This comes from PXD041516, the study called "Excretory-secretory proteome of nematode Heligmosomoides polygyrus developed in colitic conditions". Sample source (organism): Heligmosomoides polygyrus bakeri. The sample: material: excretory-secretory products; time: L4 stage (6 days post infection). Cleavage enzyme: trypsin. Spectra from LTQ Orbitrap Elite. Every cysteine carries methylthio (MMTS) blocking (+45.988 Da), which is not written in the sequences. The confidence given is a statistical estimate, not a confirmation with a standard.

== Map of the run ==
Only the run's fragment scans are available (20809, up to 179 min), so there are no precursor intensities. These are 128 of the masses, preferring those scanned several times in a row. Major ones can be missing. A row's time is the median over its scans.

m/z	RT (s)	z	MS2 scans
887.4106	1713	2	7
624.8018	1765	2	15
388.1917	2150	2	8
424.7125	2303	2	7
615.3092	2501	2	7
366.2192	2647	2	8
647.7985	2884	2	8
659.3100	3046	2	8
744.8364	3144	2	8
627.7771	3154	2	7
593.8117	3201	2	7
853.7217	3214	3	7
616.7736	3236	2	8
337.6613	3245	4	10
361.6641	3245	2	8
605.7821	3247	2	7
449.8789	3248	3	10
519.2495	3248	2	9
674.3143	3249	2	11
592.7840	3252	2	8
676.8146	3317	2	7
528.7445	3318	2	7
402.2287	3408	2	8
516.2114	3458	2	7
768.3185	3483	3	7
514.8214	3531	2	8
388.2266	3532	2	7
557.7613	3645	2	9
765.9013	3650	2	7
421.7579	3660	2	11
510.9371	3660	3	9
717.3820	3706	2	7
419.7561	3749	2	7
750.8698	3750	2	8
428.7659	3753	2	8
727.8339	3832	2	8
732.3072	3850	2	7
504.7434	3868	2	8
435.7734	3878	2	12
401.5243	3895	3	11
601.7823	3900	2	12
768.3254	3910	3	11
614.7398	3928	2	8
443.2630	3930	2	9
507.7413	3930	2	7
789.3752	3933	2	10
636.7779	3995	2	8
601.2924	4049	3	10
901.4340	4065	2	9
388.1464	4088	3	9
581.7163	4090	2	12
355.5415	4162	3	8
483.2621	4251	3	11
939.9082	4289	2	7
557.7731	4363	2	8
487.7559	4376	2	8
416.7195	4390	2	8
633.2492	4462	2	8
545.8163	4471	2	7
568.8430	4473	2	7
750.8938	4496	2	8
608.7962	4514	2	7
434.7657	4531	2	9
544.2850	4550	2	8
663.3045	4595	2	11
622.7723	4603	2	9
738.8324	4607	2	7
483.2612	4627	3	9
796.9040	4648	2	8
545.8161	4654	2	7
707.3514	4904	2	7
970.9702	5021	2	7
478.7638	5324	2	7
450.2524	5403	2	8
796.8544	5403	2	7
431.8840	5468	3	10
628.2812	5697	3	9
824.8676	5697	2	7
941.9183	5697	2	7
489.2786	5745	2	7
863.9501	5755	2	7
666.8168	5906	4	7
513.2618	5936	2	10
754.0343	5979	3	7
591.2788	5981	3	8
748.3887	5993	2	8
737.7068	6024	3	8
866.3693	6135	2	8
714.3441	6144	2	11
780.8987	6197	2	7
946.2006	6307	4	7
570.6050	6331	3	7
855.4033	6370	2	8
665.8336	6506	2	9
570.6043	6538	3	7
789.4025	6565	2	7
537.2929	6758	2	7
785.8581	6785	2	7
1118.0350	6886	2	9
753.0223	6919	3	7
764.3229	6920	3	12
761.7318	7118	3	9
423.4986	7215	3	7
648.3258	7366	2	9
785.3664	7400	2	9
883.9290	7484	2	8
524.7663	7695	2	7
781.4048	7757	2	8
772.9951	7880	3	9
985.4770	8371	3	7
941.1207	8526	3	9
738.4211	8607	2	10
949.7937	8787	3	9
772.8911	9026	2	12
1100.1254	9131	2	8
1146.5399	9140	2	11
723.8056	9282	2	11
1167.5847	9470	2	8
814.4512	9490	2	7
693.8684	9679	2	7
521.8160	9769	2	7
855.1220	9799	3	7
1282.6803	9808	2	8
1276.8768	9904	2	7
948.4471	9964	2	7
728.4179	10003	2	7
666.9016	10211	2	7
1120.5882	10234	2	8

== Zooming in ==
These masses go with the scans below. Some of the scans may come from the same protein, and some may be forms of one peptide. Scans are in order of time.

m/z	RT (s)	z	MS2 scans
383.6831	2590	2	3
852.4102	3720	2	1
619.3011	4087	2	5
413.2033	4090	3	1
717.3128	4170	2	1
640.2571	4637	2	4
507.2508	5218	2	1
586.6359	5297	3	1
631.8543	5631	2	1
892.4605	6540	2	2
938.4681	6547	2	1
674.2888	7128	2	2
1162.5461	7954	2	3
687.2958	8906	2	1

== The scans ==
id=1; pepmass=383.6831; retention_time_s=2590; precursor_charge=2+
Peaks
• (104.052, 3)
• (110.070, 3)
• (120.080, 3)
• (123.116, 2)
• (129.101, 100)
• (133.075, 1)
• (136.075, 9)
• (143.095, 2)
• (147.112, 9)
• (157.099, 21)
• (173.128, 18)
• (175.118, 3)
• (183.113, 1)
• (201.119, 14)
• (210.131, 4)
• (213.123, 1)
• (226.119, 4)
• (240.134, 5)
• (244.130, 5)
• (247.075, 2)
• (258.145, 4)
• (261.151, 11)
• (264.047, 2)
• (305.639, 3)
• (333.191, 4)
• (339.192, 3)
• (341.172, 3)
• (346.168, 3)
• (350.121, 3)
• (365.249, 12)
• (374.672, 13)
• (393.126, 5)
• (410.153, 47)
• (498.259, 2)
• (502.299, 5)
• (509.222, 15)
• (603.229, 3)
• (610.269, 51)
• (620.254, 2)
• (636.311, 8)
Fragment ions:
* 147.112 = y1 +K
* 410.153 = y3 +CN
* 509.222 = y4 +V
* 610.269 = y5 +T
* 305.639 = y5^2
* 157.099 = b2 +GV
* 258.145 = b3 +T
* 620.254 = b6 +VCN
* 244.130 = y2-17
* 393.126 = y3-17
* 346.168 = y6-18^2
* 240.134 = b3-18
* 603.229 = b6-17
* 129.101 = a2
* 264.047 = int(CN)
* 350.121 = int(TVC)
Proposed peptides:
1. GVTVCNK (0.98)
Source protein: Transthyretin-related-1 (ttr-1, G3C8V9)

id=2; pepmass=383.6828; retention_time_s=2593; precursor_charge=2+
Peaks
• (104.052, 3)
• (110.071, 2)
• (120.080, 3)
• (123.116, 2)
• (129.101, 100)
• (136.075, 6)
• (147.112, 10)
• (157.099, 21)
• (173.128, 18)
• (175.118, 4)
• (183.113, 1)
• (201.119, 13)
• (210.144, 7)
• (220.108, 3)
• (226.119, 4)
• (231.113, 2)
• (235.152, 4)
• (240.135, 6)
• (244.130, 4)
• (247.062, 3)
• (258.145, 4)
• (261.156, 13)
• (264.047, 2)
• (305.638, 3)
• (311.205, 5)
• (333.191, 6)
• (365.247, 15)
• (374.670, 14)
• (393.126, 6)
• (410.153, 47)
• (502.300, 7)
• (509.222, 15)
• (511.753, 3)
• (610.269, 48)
The same precursor as scan 1 and at about the same time. The peaks in common include scan 1's b2, b3, y1, y3, y4, y5 and y5^2.
Fragment ions:
* 147.112 = y1 +K
* 261.156 = y2 +N
* 410.153 = y3 +C
* 509.222 = y4 +V
* 610.269 = y5 +T
* 305.638 = y5^2
* 157.099 = b2 +GV
* 258.145 = b3 +T
* 244.130 = y2-17
* 393.126 = y3-17
* 240.135 = b3-18
* 129.101 = a2
* 264.047 = int(CN)
Proposed peptides:
1. GVTVCNK (0.99)
Source protein: Transthyretin-related-1 (ttr-1, G3C8V9)

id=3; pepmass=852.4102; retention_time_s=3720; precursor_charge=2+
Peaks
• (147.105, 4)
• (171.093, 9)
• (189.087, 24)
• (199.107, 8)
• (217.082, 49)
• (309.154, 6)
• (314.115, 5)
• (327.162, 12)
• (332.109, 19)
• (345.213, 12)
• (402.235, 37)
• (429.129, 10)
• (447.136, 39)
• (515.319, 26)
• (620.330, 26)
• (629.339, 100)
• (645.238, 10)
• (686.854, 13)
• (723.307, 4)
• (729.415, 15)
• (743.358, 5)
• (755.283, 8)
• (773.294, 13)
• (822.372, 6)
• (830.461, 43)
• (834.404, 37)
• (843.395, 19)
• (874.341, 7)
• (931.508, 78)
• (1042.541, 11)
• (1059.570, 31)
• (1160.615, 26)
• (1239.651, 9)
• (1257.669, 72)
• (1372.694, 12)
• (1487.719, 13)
Fragment ions:
* 345.213 = y3 +PTK
* 402.235 = y4 +G
* 515.319 = y5 +L
* 729.415 = y7 +VD
* 830.461 = y8 +T
* 931.508 = y9 +T
* 1059.570 = y10 +Q
* 1160.615 = y11 +T
* 1257.669 = y12 +P
* 629.339 = y12^2
* 1372.694 = y13 +D
* 686.854 = y13^2
* 1487.719 = y14 +D
* 217.082 = b2 +SE
* 332.109 = b3 +D
* 447.136 = b4 +D
* 645.238 = b6 +PT
* 773.294 = b7 +Q
* 874.341 = b8 +T
* 1042.541 = y10-17
* 1239.651 = y12-18
* 620.330 = y12-18^2
* 429.129 = b4-18
* 755.283 = b7-18
* 189.087 = a2
* 843.395 = precursor-18^2
* 199.107 = int(PT)
Proposed peptides:
1. SEDDPTQTTVDLGPTK (0.90)
Source protein: MARVEL domain-containing protein (HPBE_LOCUS15435, A0A183G2C8)

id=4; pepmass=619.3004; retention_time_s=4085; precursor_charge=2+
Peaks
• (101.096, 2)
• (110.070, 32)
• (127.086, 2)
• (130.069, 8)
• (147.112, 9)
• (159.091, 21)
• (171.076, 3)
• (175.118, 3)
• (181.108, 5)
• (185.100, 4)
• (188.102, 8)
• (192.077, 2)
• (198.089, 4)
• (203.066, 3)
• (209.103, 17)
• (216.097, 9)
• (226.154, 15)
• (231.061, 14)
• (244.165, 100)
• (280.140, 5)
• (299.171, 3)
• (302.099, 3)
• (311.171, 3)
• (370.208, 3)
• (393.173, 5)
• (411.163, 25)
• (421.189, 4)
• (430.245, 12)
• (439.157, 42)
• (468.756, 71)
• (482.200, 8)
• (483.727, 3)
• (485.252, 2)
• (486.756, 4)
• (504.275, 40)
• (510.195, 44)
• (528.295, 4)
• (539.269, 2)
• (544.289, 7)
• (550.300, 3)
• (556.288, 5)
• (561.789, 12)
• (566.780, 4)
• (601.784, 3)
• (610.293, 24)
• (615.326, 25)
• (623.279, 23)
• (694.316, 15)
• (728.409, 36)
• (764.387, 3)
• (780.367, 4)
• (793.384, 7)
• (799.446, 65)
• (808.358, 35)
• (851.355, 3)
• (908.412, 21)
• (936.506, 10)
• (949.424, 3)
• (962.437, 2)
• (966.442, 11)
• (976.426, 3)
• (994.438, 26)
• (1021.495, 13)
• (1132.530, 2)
Fragment ions:
* 147.112 = y1 +K
* 244.165 = y2 +P
* 430.245 = y3 +W
* 544.289 = y4 +N
* 615.326 = y5 +A
* 728.409 = y6 +I
* 799.446 = y7 +A
* 936.506 = y8 +H
* 468.756 = y8^2
* 504.275 = y9^2 +A
* 561.789 = y10^2 +D
* 231.061 = b2 +DD
* 302.099 = b3 +A
* 439.157 = b4 +H
* 510.195 = b5 +A
* 623.279 = b6 +I
* 694.316 = b7 +A
* 808.358 = b8 +N
* 994.438 = b9 +W
* 226.154 = y2-18
* 976.426 = b9-18
* 203.066 = a2
* 411.163 = a4
* 482.200 = a5
* 780.367 = a8
* 966.442 = a9
* 610.293 = precursor-18^2
* 181.108 = int(AH-28)
* 209.103 = int(AH)
* 280.140 = int(AHA)
* 299.171 = int(IAN)
* 370.208 = int(AIAN)
* 485.252 = int(IANW)
* 110.070 = immonium H
* 159.091 = immonium W
Proposed peptides:
1. DDAHAIANWPK (0.99)
Source protein: SCP domain-containing protein (HPBE_LOCUS10165, A0A183FQW3)

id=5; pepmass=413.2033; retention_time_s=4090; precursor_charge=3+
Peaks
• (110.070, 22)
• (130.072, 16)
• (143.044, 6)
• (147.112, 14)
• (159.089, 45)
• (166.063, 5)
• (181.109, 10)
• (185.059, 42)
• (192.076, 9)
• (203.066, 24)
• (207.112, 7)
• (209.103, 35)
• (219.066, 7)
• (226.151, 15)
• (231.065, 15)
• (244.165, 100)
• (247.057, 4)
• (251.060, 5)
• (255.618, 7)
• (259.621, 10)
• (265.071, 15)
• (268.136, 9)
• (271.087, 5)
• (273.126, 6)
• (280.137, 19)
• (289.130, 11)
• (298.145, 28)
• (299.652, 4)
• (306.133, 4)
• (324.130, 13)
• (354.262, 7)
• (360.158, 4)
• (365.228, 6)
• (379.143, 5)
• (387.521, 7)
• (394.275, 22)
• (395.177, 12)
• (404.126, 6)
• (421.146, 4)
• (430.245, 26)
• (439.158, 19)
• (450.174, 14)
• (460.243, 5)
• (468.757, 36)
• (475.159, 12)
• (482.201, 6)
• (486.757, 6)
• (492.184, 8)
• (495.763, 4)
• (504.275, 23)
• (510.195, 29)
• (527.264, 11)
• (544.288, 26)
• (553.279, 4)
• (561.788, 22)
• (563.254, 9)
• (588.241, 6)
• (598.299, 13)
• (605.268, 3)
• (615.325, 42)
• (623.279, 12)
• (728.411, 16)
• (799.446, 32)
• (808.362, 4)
The same neutral mass as scan 4, at another charge and at about the same time. Shared peaks include that scan's y3, y4, y5, y6, y7, y8^2, y9^2 and y10^2.
Fragment ions:
* 147.112 = y1 +K
* 244.165 = y2 +P
* 430.245 = y3 +W
* 544.288 = y4 +N
* 615.325 = y5 +A
* 728.411 = y6 +I
* 799.446 = y7 +A
* 468.757 = y8^2 +H
* 504.275 = y9^2 +A
* 561.788 = y10^2 +D
* 439.158 = b4
* 510.195 = b5 +A
* 623.279 = b6 +I
* 808.362 = b8 +AN
* 207.112 = y3-17^2
* 527.264 = y4-17
* 598.299 = y5-17
* 299.652 = y5-17^2
* 460.243 = y8-17^2
* 495.763 = y9-17^2
* 553.279 = y10-17^2
* 421.146 = b4-18
* 492.184 = b5-18
* 605.268 = b6-18
* 203.066 = a2
* 482.201 = a5
* 181.109 = int(AH-28)
* 209.103 = int(AH)
* 324.130 = int(DAH)
* 110.070 = immonium H
* 159.089 = immonium W
Proposed peptides:
1. DDAHAIANWPK (0.99)
Source protein: SCP domain-containing protein (HPBE_LOCUS10165, A0A183FQW3)

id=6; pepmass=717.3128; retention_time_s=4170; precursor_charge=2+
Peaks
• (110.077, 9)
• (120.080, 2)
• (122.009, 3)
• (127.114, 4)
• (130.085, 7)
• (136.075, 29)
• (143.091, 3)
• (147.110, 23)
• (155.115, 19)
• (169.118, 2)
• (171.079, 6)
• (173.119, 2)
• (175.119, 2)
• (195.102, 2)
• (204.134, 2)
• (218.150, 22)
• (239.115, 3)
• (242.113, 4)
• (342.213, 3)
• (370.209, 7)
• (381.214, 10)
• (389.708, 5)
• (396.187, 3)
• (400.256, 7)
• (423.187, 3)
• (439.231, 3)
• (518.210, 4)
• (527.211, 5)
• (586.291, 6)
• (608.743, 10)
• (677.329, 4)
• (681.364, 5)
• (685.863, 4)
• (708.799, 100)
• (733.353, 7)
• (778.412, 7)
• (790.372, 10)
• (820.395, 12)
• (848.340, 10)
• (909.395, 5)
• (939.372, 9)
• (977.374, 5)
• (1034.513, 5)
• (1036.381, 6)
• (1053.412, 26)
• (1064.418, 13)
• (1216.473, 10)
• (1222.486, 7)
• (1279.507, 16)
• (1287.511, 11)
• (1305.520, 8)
Fragment ions:
* 147.110 = y1 +K
* 218.150 = y2 +A
* 381.214 = y3 +Y
* 848.340 = y7
* 977.374 = y8 +E
* 1064.418 = y9 +S
* 1222.486 = y11 +SA
* 1279.507 = y12 +G
* 370.209 = b4
* 733.353 = b7 +SEF
* 790.372 = b8 +G
* 939.372 = b9 +C
* 1053.412 = b10 +N
* 527.211 = b10^2
* 1216.473 = b11 +Y
* 608.743 = b11^2
* 1287.511 = b12 +A
* 130.085 = y1-17
* 439.231 = b5-18
* 1036.381 = b10-17
* 518.210 = b10-18^2
* 342.213 = a4
* 708.799 = precursor-17^2
* 120.080 = immonium F
* 136.075 = immonium Y
Proposed peptides:
1. (+26)-KGSASEFGCNYAK (0.90)
Source protein: SCP domain-containing protein (HPBE_LOCUS10165, A0A183FQW3)

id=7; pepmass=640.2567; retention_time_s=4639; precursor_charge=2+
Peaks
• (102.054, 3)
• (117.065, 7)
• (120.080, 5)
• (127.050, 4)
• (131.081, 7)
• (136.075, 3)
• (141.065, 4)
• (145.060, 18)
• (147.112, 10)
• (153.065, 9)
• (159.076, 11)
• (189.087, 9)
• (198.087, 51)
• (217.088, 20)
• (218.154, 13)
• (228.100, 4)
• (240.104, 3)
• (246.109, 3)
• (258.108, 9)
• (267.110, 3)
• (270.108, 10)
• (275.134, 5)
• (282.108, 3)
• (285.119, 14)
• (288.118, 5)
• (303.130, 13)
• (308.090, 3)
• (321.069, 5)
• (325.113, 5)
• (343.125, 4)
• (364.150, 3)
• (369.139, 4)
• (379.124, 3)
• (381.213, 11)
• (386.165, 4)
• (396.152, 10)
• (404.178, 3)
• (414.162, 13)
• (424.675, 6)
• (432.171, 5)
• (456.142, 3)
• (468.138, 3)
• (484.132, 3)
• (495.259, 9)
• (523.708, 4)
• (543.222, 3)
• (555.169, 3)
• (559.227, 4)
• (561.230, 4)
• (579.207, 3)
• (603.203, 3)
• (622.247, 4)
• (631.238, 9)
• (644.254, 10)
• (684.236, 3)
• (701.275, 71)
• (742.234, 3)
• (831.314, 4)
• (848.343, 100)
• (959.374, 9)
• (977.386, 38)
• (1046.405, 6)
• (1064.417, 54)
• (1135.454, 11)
Against scan 6, the neutral mass is about 154.11 Da lighter. Recurring here: that scan's y1, y3, y7, y8 and y9.
Fragment ions:
* 147.112 = y1 +K
* 381.213 = y3 +YA
* 495.259 = y4 +N
* 644.254 = y5 +C
* 701.275 = y6 +G
* 848.343 = y7 +F
* 424.675 = y7^2
* 977.386 = y8 +E
* 1064.417 = y9 +S
* 1135.454 = y10 +A
* 145.060 = b2 +GS
* 303.130 = b4 +AS
* 432.171 = b5 +E
* 831.314 = y7-17
* 959.374 = y8-18
* 1046.405 = y9-18
* 523.708 = y9-18^2
* 559.227 = y10-18^2
* 127.050 = b2-18
* 198.087 = b3-18
* 285.119 = b4-18
* 414.162 = b5-18
* 561.230 = b6-18
* 117.065 = a2
* 275.134 = a4
* 404.178 = a5
* 131.081 = int(SA-28)
* 141.065 = int(SA-18)
* 159.076 = int(SA)
* 228.100 = int(SAS-18)
* 246.109 = int(SAS)
* 270.108 = int(ASE-18)
* 288.118 = int(ASE)
* 321.069 = int(GCN)
* 364.150 = int(SEF)
* 468.138 = int(FGCN)
* 484.132 = int(GCNY)
* 102.054 = immonium E
* 120.080 = immonium F
* 136.075 = immonium Y
Proposed peptides:
1. GSASEFGCNYAK (0.99)
Source protein: SCP domain-containing protein (HPBE_LOCUS10165, A0A183FQW3)

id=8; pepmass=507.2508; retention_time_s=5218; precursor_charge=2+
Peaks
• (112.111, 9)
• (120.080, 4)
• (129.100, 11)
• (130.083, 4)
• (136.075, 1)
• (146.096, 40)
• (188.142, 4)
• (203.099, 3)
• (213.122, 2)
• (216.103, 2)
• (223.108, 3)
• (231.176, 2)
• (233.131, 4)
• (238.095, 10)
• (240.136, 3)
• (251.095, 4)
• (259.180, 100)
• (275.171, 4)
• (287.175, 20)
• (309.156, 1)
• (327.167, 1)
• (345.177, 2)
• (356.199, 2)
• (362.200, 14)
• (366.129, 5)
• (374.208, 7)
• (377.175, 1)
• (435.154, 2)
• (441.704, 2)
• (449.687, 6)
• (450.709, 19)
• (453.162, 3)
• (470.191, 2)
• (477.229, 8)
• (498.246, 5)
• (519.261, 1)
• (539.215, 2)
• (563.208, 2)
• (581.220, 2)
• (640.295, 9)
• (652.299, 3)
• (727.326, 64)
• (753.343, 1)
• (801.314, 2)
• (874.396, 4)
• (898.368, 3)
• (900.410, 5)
Fragment ions:
* 275.171 = y2 +QK
* 362.200 = y3 +S
* 477.229 = y4 +D
* 640.295 = y5 +Y
* 727.326 = y6 +S
* 874.396 = y7 +F
* 287.175 = b2 +(+26)-LF
* 374.208 = b3 +S
* 652.299 = b5 +YD
* 345.177 = y3-17
* 356.199 = b3-18
* 519.261 = b4-18
* 112.111 = a1
* 259.180 = a2
* 498.246 = precursor-18^2
* 366.129 = int(SYD)
* 453.162 = int(SYDS)
* 120.080 = immonium F
* 136.075 = immonium Y
Proposed peptides:
1. (+26)-LFSYDSQK (0.65)
2. other (0.35)
Source protein: SCP domain-containing protein (HPBE_LOCUS10165, A0A183FQW3), if the peptide is right

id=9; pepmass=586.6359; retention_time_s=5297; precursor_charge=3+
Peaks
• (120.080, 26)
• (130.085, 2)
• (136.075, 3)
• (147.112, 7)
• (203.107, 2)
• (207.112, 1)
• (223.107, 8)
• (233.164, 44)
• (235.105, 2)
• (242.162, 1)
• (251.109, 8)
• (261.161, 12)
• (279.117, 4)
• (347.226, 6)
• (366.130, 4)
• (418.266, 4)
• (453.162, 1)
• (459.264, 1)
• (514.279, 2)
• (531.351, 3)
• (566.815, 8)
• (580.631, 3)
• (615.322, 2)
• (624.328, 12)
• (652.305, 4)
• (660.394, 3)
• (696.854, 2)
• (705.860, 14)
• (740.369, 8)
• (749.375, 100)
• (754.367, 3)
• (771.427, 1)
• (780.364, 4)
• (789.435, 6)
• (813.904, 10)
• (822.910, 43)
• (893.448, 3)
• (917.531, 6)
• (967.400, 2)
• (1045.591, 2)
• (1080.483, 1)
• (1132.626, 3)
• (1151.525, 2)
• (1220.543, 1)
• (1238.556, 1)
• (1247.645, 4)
Fragment ions:
* 147.112 = y1 +K
* 347.226 = y3 +SL
* 418.266 = y4 +A
* 531.351 = y5 +L
* 660.394 = y6 +E
* 789.435 = y7 +E
* 917.531 = y8 +K
* 459.264 = y8^2
* 1045.591 = y9 +Q
* 1132.626 = y10 +S
* 566.815 = y10^2
* 1247.645 = y11 +D
* 624.328 = y11^2
* 705.860 = y12^2 +Y
* 749.375 = y13^2 +S
* 822.910 = y14^2 +F
* 261.161 = b2 +LF
* 130.085 = y1-17
* 771.427 = y7-18
* 615.322 = y11-18^2
* 696.854 = y12-18^2
* 740.369 = y13-18^2
* 813.904 = y14-18^2
* 233.164 = a2
* 580.631 = precursor-18^3
* 366.130 = int(SYD)
* 453.162 = int(SYDS)
* 120.080 = immonium F
* 136.075 = immonium Y
Proposed peptides:
1. LFSYDSQKEELASLK (0.99)
Source protein: SCP domain-containing protein (HPBE_LOCUS10165, A0A183FQW3)

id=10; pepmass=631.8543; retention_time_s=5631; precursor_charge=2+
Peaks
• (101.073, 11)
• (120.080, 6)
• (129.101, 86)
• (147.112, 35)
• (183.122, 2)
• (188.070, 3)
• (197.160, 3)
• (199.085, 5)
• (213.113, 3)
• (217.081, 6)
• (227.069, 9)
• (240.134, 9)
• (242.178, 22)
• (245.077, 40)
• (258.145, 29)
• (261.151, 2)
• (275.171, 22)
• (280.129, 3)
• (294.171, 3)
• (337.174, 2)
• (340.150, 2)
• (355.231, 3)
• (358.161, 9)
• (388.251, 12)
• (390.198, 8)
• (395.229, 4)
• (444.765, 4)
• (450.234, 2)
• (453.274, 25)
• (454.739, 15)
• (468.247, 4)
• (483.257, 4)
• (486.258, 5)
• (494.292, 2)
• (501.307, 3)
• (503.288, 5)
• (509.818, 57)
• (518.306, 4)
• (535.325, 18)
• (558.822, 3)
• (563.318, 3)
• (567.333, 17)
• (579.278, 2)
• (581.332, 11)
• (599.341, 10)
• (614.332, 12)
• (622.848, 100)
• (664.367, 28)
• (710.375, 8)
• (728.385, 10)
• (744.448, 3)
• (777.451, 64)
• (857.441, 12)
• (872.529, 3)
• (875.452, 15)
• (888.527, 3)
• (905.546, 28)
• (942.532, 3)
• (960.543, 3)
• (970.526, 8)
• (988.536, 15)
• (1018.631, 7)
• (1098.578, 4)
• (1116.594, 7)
Fragment ions:
* 147.112 = y1 +K
* 275.171 = y2 +Q
* 535.325 = y4 +FL
* 664.367 = y5 +E
* 777.451 = y6 +L
* 905.546 = y7 +K
* 453.274 = y7^2
* 1018.631 = y8 +L
* 509.818 = y8^2
* 567.333 = y9^2 +D
* 245.077 = b2 +ED
* 358.161 = b3 +L
* 486.258 = b4 +K
* 599.341 = b5 +L
* 728.385 = b6 +E
* 875.452 = b7 +F
* 988.536 = b8 +L
* 1116.594 = b9 +Q
* 129.101 = y1-18
* 258.145 = y2-17
* 888.527 = y7-17
* 444.765 = y7-17^2
* 501.307 = y8-17^2
* 558.822 = y9-17^2
* 227.069 = b2-18
* 340.150 = b3-18
* 468.247 = b4-18
* 581.332 = b5-18
* 710.375 = b6-18
* 857.441 = b7-18
* 970.526 = b8-18
* 1098.578 = b9-18
* 217.081 = a2
* 960.543 = a8
* 622.848 = precursor-18^2
* 503.288 = int(LEFL)
* 120.080 = immonium F
Proposed peptides:
1. EDLKLEFLQK (0.99)
Source protein: SCP domain-containing protein (HPBE_LOCUS10165, A0A183FQW3)

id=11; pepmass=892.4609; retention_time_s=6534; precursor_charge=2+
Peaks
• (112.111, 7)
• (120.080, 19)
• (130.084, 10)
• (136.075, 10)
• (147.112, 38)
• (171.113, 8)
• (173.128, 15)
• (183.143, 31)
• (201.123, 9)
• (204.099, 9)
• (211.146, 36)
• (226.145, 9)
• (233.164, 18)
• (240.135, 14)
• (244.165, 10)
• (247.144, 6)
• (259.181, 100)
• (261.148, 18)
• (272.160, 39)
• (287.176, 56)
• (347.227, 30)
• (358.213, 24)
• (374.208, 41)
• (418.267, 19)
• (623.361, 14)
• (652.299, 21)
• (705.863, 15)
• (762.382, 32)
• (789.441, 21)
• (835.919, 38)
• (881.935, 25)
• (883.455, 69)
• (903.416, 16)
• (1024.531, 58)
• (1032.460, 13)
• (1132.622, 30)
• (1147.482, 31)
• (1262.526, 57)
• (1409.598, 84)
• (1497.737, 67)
Compared with scan 9, this peptide measures about 26.02 Da heavier. Recurring here: that scan's y1, y3, y4, y7, y10 and y12^2. Moved by the same mass: scan 9's b2 to 287.176.
Fragment ions:
* 147.112 = y1 +K
* 347.227 = y3 +SL
* 418.267 = y4 +A
* 789.441 = y7 +EEL
* 1132.622 = y10 +SQK
* 705.863 = y12^2 +YD
* 1497.737 = y13 +S
* 287.176 = b2 +(+26)-LF
* 374.208 = b3 +S
* 652.299 = b5 +YD
* 130.084 = y1-17
* 112.111 = a1
* 259.181 = a2
* 883.455 = precursor-18^2
* 173.128 = int(SL-28)
* 201.123 = int(SL)
* 272.160 = int(LAS)
* 120.080 = immonium F
* 136.075 = immonium Y
Proposed peptides:
1. (+26)-LFSYDSQKEELASLK (0.65)
2. other (0.35)
Source protein: SCP domain-containing protein (HPBE_LOCUS10165, A0A183FQW3), if the peptide is right

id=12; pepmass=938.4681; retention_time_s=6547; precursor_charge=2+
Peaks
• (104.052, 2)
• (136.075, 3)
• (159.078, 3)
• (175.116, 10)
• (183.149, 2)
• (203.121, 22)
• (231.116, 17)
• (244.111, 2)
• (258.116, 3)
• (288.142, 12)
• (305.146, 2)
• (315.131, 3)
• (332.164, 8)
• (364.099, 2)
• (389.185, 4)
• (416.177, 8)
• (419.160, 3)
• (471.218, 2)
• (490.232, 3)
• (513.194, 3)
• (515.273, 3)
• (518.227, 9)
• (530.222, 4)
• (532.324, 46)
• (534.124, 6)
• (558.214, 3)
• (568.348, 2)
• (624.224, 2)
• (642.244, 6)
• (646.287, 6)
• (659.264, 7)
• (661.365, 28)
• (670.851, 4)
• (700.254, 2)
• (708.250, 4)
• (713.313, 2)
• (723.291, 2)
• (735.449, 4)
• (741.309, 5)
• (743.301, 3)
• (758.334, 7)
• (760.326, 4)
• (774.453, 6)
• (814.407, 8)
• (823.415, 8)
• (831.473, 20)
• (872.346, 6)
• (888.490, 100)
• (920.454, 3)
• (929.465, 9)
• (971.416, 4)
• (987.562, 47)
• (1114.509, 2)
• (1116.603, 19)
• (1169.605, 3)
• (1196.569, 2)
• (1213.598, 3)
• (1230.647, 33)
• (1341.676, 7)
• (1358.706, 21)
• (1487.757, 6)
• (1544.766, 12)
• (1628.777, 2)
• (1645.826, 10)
Fragment ions:
* 532.324 = y4
* 661.365 = y5 +E
* 774.453 = y6 +I
* 831.473 = y7 +G
* 888.490 = y8 +G
* 987.562 = y9 +V
* 1116.603 = y10 +E
* 1230.647 = y11 +N
* 1358.706 = y12 +Q
* 1487.757 = y13 +E
* 1544.766 = y14 +G
* 1645.826 = y15 +T
* 823.415 = y15^2
* 231.116 = b2 +MV
* 332.164 = b3 +T
* 389.185 = b4 +G
* 518.227 = b5 +E
* 646.287 = b6 +Q
* 760.326 = b7 +N
* 1341.676 = y12-17
* 670.851 = y12-18^2
* 1628.777 = y15-17
* 814.407 = y15-18^2
* 743.301 = b7-17
* 872.346 = b8-17
* 971.416 = b9-17
* 203.121 = a2
* 490.232 = a5
* 929.465 = precursor-18^2
* 159.078 = int(TG)
* 315.131 = int(GEQ)
* 416.177 = int(TGEQ)
* 471.218 = int(QNEV)
* 104.052 = immonium M
Proposed peptides:
1. MVTGEQNEVGGIEPFLR (0.99)
Source protein: Transthyretin-related-1 (ttr-1, G3C8V9)

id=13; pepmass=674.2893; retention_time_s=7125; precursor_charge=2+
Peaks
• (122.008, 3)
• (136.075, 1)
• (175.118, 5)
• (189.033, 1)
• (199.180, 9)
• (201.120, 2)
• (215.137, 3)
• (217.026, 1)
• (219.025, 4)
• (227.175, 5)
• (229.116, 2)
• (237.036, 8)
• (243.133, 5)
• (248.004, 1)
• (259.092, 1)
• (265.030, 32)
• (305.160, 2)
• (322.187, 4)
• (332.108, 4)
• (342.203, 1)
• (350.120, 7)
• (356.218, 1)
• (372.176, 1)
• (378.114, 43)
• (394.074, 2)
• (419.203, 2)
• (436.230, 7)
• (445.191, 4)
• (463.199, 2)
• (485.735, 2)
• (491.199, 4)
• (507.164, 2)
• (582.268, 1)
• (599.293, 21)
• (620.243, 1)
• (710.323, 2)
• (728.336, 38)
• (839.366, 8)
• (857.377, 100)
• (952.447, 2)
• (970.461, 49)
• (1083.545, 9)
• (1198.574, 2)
Fragment ions:
* 175.118 = y1 +R
* 322.187 = y2 +F
* 436.230 = y3 +N
* 599.293 = y4 +Y
* 728.336 = y5 +E
* 857.377 = y6 +E
* 970.461 = y7 +L
* 485.735 = y7^2
* 1083.545 = y8 +L
* 1198.574 = y9 +D
* 265.030 = b2 +CD
* 378.114 = b3 +L
* 491.199 = b4 +L
* 620.243 = b5 +E
* 305.160 = y2-17
* 419.203 = y3-17
* 582.268 = y4-17
* 710.323 = y5-18
* 839.366 = y6-18
* 952.447 = y7-18
* 122.008 = a1
* 237.036 = a2
* 350.120 = a3
* 199.180 = int(LL-28)
* 215.137 = int(LE-28)
* 227.175 = int(LL)
* 229.116 = int(DL)
* 243.133 = int(LE)
* 259.092 = int(EE)
* 342.203 = int(DLL)
* 356.218 = int(LLE)
* 372.176 = int(LEE)
* 136.075 = immonium Y
Proposed peptides:
1. CDLLEEYNFR (0.99)
Source protein: SCP domain-containing protein (HPBE_LOCUS10165, A0A183FQW3)

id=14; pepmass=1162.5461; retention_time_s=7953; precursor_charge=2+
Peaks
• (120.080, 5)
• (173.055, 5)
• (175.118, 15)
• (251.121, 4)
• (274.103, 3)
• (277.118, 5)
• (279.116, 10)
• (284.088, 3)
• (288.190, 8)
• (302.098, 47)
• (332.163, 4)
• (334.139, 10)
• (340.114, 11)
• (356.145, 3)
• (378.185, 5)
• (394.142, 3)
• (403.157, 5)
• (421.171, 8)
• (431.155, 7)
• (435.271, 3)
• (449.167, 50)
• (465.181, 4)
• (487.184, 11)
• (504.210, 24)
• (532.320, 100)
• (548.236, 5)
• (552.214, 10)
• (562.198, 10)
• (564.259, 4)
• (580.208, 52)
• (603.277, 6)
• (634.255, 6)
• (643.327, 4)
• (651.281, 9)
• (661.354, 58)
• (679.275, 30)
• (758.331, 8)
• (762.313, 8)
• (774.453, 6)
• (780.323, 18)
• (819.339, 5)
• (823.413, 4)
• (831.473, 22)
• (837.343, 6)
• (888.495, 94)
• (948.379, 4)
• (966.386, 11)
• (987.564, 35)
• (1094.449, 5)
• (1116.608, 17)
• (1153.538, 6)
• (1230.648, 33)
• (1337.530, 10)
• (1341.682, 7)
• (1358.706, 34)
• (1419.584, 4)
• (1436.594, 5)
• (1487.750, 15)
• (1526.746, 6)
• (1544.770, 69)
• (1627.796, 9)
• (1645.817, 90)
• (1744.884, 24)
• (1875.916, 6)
Against scan 12, the neutral mass is about 448.16 Da heavier. Shared peaks include scan 12's y9, y10, y11, y12, y13, y14, y15 and y15^2. Shifted by that mass: scan 12's b2 to 679.275 (b6 here), b3 to 780.323 (b7 here), b4 to 837.343 (b8 here), b5 to 966.386 (b9 here), b6 to 1094.449 (b10 here).
Fragment ions:
* 175.118 = y1 +R
* 435.271 = y3 +FL
* 532.320 = y4 +P
* 774.453 = y6 +IE
* 831.473 = y7 +G
* 888.495 = y8 +G
* 987.564 = y9 +V
* 1116.608 = y10 +E
* 1230.648 = y11 +N
* 1358.706 = y12 +Q
* 1487.750 = y13 +E
* 1544.770 = y14 +G
* 1645.817 = y15 +T
* 823.413 = y15^2
* 1744.884 = y16 +V
* 1875.916 = y17 +M
* 173.055 = b2 +DG
* 302.098 = b3 +E
* 449.167 = b4 +F
* 580.208 = b5 +M
* 679.275 = b6 +V
* 780.323 = b7 +T
* 837.343 = b8 +G
* 966.386 = b9 +E
* 1094.449 = b10 +Q
* 1337.530 = b12 +NE
* 1436.594 = b13 +V
* 1341.682 = y12-17
* 1526.746 = y14-18
* 1627.796 = y15-18
* 284.088 = b3-18
* 431.155 = b4-18
* 562.198 = b5-18
* 762.313 = b7-18
* 819.339 = b8-18
* 948.379 = b9-18
* 1419.584 = b13-17
* 274.103 = a3
* 421.171 = a4
* 552.214 = a5
* 651.281 = a6
* 1153.538 = precursor-18^2
* 251.121 = int(FM-28)
* 277.118 = int(EF)
* 279.116 = int(FM)
* 332.163 = int(MVT)
* 334.139 = int(GEF)
* 378.185 = int(FMV)
* 465.181 = int(GEFM)
* 120.080 = immonium F
Proposed peptides:
1. DGEFMVTGEQNEVGGIEPFLR (0.99)
Source protein: Transthyretin-related-1 (ttr-1, G3C8V9)

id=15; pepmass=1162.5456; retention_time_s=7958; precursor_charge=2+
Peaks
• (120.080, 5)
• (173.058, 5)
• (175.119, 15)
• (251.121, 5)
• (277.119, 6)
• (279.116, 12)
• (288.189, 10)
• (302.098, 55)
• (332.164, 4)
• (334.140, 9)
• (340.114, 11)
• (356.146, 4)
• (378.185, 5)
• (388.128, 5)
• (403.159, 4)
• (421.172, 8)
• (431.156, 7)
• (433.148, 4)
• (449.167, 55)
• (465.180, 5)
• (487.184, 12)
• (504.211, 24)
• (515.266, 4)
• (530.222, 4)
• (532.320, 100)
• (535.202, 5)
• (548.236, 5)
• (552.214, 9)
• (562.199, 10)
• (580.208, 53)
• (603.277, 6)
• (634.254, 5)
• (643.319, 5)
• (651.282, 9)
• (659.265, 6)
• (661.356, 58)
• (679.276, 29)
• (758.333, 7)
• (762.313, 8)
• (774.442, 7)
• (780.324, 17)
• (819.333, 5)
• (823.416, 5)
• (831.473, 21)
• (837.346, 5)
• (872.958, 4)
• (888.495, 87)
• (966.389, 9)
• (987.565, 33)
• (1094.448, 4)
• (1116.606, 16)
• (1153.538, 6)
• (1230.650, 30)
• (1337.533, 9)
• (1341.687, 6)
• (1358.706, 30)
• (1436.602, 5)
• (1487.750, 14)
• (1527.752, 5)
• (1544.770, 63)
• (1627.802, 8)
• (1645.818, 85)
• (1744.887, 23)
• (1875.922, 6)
The same precursor as scan 14 and at about the same time. The peaks in common include scan 14's y11, y12, y13, y14, y15, y15^2, y16 and y17.
Fragment ions:
* 175.119 = y1 +R
* 532.320 = y4 +PFL
* 831.473 = y7 +GIE
* 888.495 = y8 +G
* 987.565 = y9 +V
* 1116.606 = y10 +E
* 1230.650 = y11 +N
* 1358.706 = y12 +Q
* 1487.750 = y13 +E
* 1544.770 = y14 +G
* 1645.818 = y15 +T
* 823.416 = y15^2
* 1744.887 = y16 +V
* 1875.922 = y17 +M
* 173.058 = b2 +DG
* 302.098 = b3 +E
* 449.167 = b4 +F
* 580.208 = b5 +M
* 679.276 = b6 +V
* 780.324 = b7 +T
* 837.346 = b8 +G
* 966.389 = b9 +E
* 1094.448 = b10 +Q
* 1337.533 = b12 +NE
* 1436.602 = b13 +V
* 1341.687 = y12-17
* 1527.752 = y14-17
* 1627.802 = y15-18
* 431.156 = b4-18
* 562.199 = b5-18
* 762.313 = b7-18
* 819.333 = b8-18
* 421.172 = a4
* 552.214 = a5
* 651.282 = a6
* 1153.538 = precursor-18^2
* 251.121 = int(FM-28)
* 277.119 = int(EF)
* 279.116 = int(FM)
* 332.164 = int(MVT)
* 334.140 = int(GEF)
* 378.185 = int(FMV)
* 465.180 = int(GEFM)
* 120.080 = immonium F
Proposed peptides:
1. DGEFMVTGEQNEVGGIEPFLR (0.99)
Source protein: Transthyretin-related-1 (ttr-1, G3C8V9)

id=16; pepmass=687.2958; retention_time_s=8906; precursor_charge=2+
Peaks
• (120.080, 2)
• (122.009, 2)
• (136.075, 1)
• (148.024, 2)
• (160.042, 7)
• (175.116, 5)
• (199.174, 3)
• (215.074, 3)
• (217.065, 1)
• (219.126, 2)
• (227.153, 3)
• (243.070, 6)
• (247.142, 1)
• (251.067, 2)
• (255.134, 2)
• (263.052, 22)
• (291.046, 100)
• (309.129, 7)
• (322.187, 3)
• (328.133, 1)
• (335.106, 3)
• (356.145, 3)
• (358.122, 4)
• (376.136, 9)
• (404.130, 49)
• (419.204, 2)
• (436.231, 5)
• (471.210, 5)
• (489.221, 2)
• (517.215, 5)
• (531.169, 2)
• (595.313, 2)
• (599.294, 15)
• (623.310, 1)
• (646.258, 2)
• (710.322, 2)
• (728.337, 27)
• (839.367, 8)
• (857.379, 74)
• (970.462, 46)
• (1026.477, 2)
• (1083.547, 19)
Against scan 13, this peptide measures about 26.01 Da heavier. Shared peaks include scan 13's y1, y2, y3, y4, y5, y6, y7 and y8. Moved by the same mass: scan 13's b2 to 291.046, b3 to 404.130, b4 to 517.215, b5 to 646.258.
Fragment ions:
* 175.116 = y1 +R
* 322.187 = y2 +F
* 436.231 = y3 +N
* 599.294 = y4 +Y
* 728.337 = y5 +E
* 857.379 = y6 +E
* 970.462 = y7 +L
* 1083.547 = y8 +L
* 291.046 = b2 +(+26)-CD
* 404.130 = b3 +L
* 517.215 = b4 +L
* 646.258 = b5 +E
* 419.204 = y3-17
* 710.322 = y5-18
* 839.367 = y6-18
* 148.024 = a1
* 263.052 = a2
* 376.136 = a3
* 489.221 = a4
* 120.080 = immonium F
* 136.075 = immonium Y
Proposed peptides:
1. (+26)-CDLLEEYNFR (0.90)
Source protein: SCP domain-containing protein (HPBE_LOCUS10165, A0A183FQW3)

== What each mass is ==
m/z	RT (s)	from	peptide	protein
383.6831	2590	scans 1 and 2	GVTVCNK	ttr-1
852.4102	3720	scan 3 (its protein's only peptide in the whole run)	SEDDPTQTTVDLGPTK	MARVEL domain-containing protein (A0A183G2C8) (rests on one peptide)
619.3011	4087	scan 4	DDAHAIANWPK	SCP domain-containing protein (A0A183FQW3)
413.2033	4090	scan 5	DDAHAIANWPK	SCP domain-containing protein (A0A183FQW3)
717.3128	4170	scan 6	(+26)-KGSASEFGCNYAK	SCP domain-containing protein (A0A183FQW3)
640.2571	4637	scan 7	GSASEFGCNYAK	SCP domain-containing protein (A0A183FQW3)
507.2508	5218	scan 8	(+26)-LFSYDSQK (uncertain)	SCP domain-containing protein (A0A183FQW3), if the peptide is right
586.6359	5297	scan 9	LFSYDSQKEELASLK	SCP domain-containing protein (A0A183FQW3)
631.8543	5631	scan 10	EDLKLEFLQK	SCP domain-containing protein (A0A183FQW3)
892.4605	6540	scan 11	(+26)-LFSYDSQKEELASLK (uncertain)	SCP domain-containing protein (A0A183FQW3), if the peptide is right
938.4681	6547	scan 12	MVTGEQNEVGGIEPFLR	ttr-1
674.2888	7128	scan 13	CDLLEEYNFR	SCP domain-containing protein (A0A183FQW3)
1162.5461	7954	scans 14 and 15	DGEFMVTGEQNEVGGIEPFLR	ttr-1
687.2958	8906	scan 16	(+26)-CDLLEEYNFR	SCP domain-containing protein (A0A183FQW3)

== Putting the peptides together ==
- Scans 1, 2, 12, 14 and 15: 3 peptides of Transthyretin-related-1 (ttr-1, G3C8V9). These scans cover residues 26-32 and 62-82 of its 129 residues.
- Scans 4, 5, 6, 7, 9, 10, 13 and 16: 6 peptides of SCP domain-containing protein (HPBE_LOCUS10165, A0A183FQW3). These scans cover residues 13-58 and 119-131 of its 144 residues. Scans 8 and 11 may belong here too.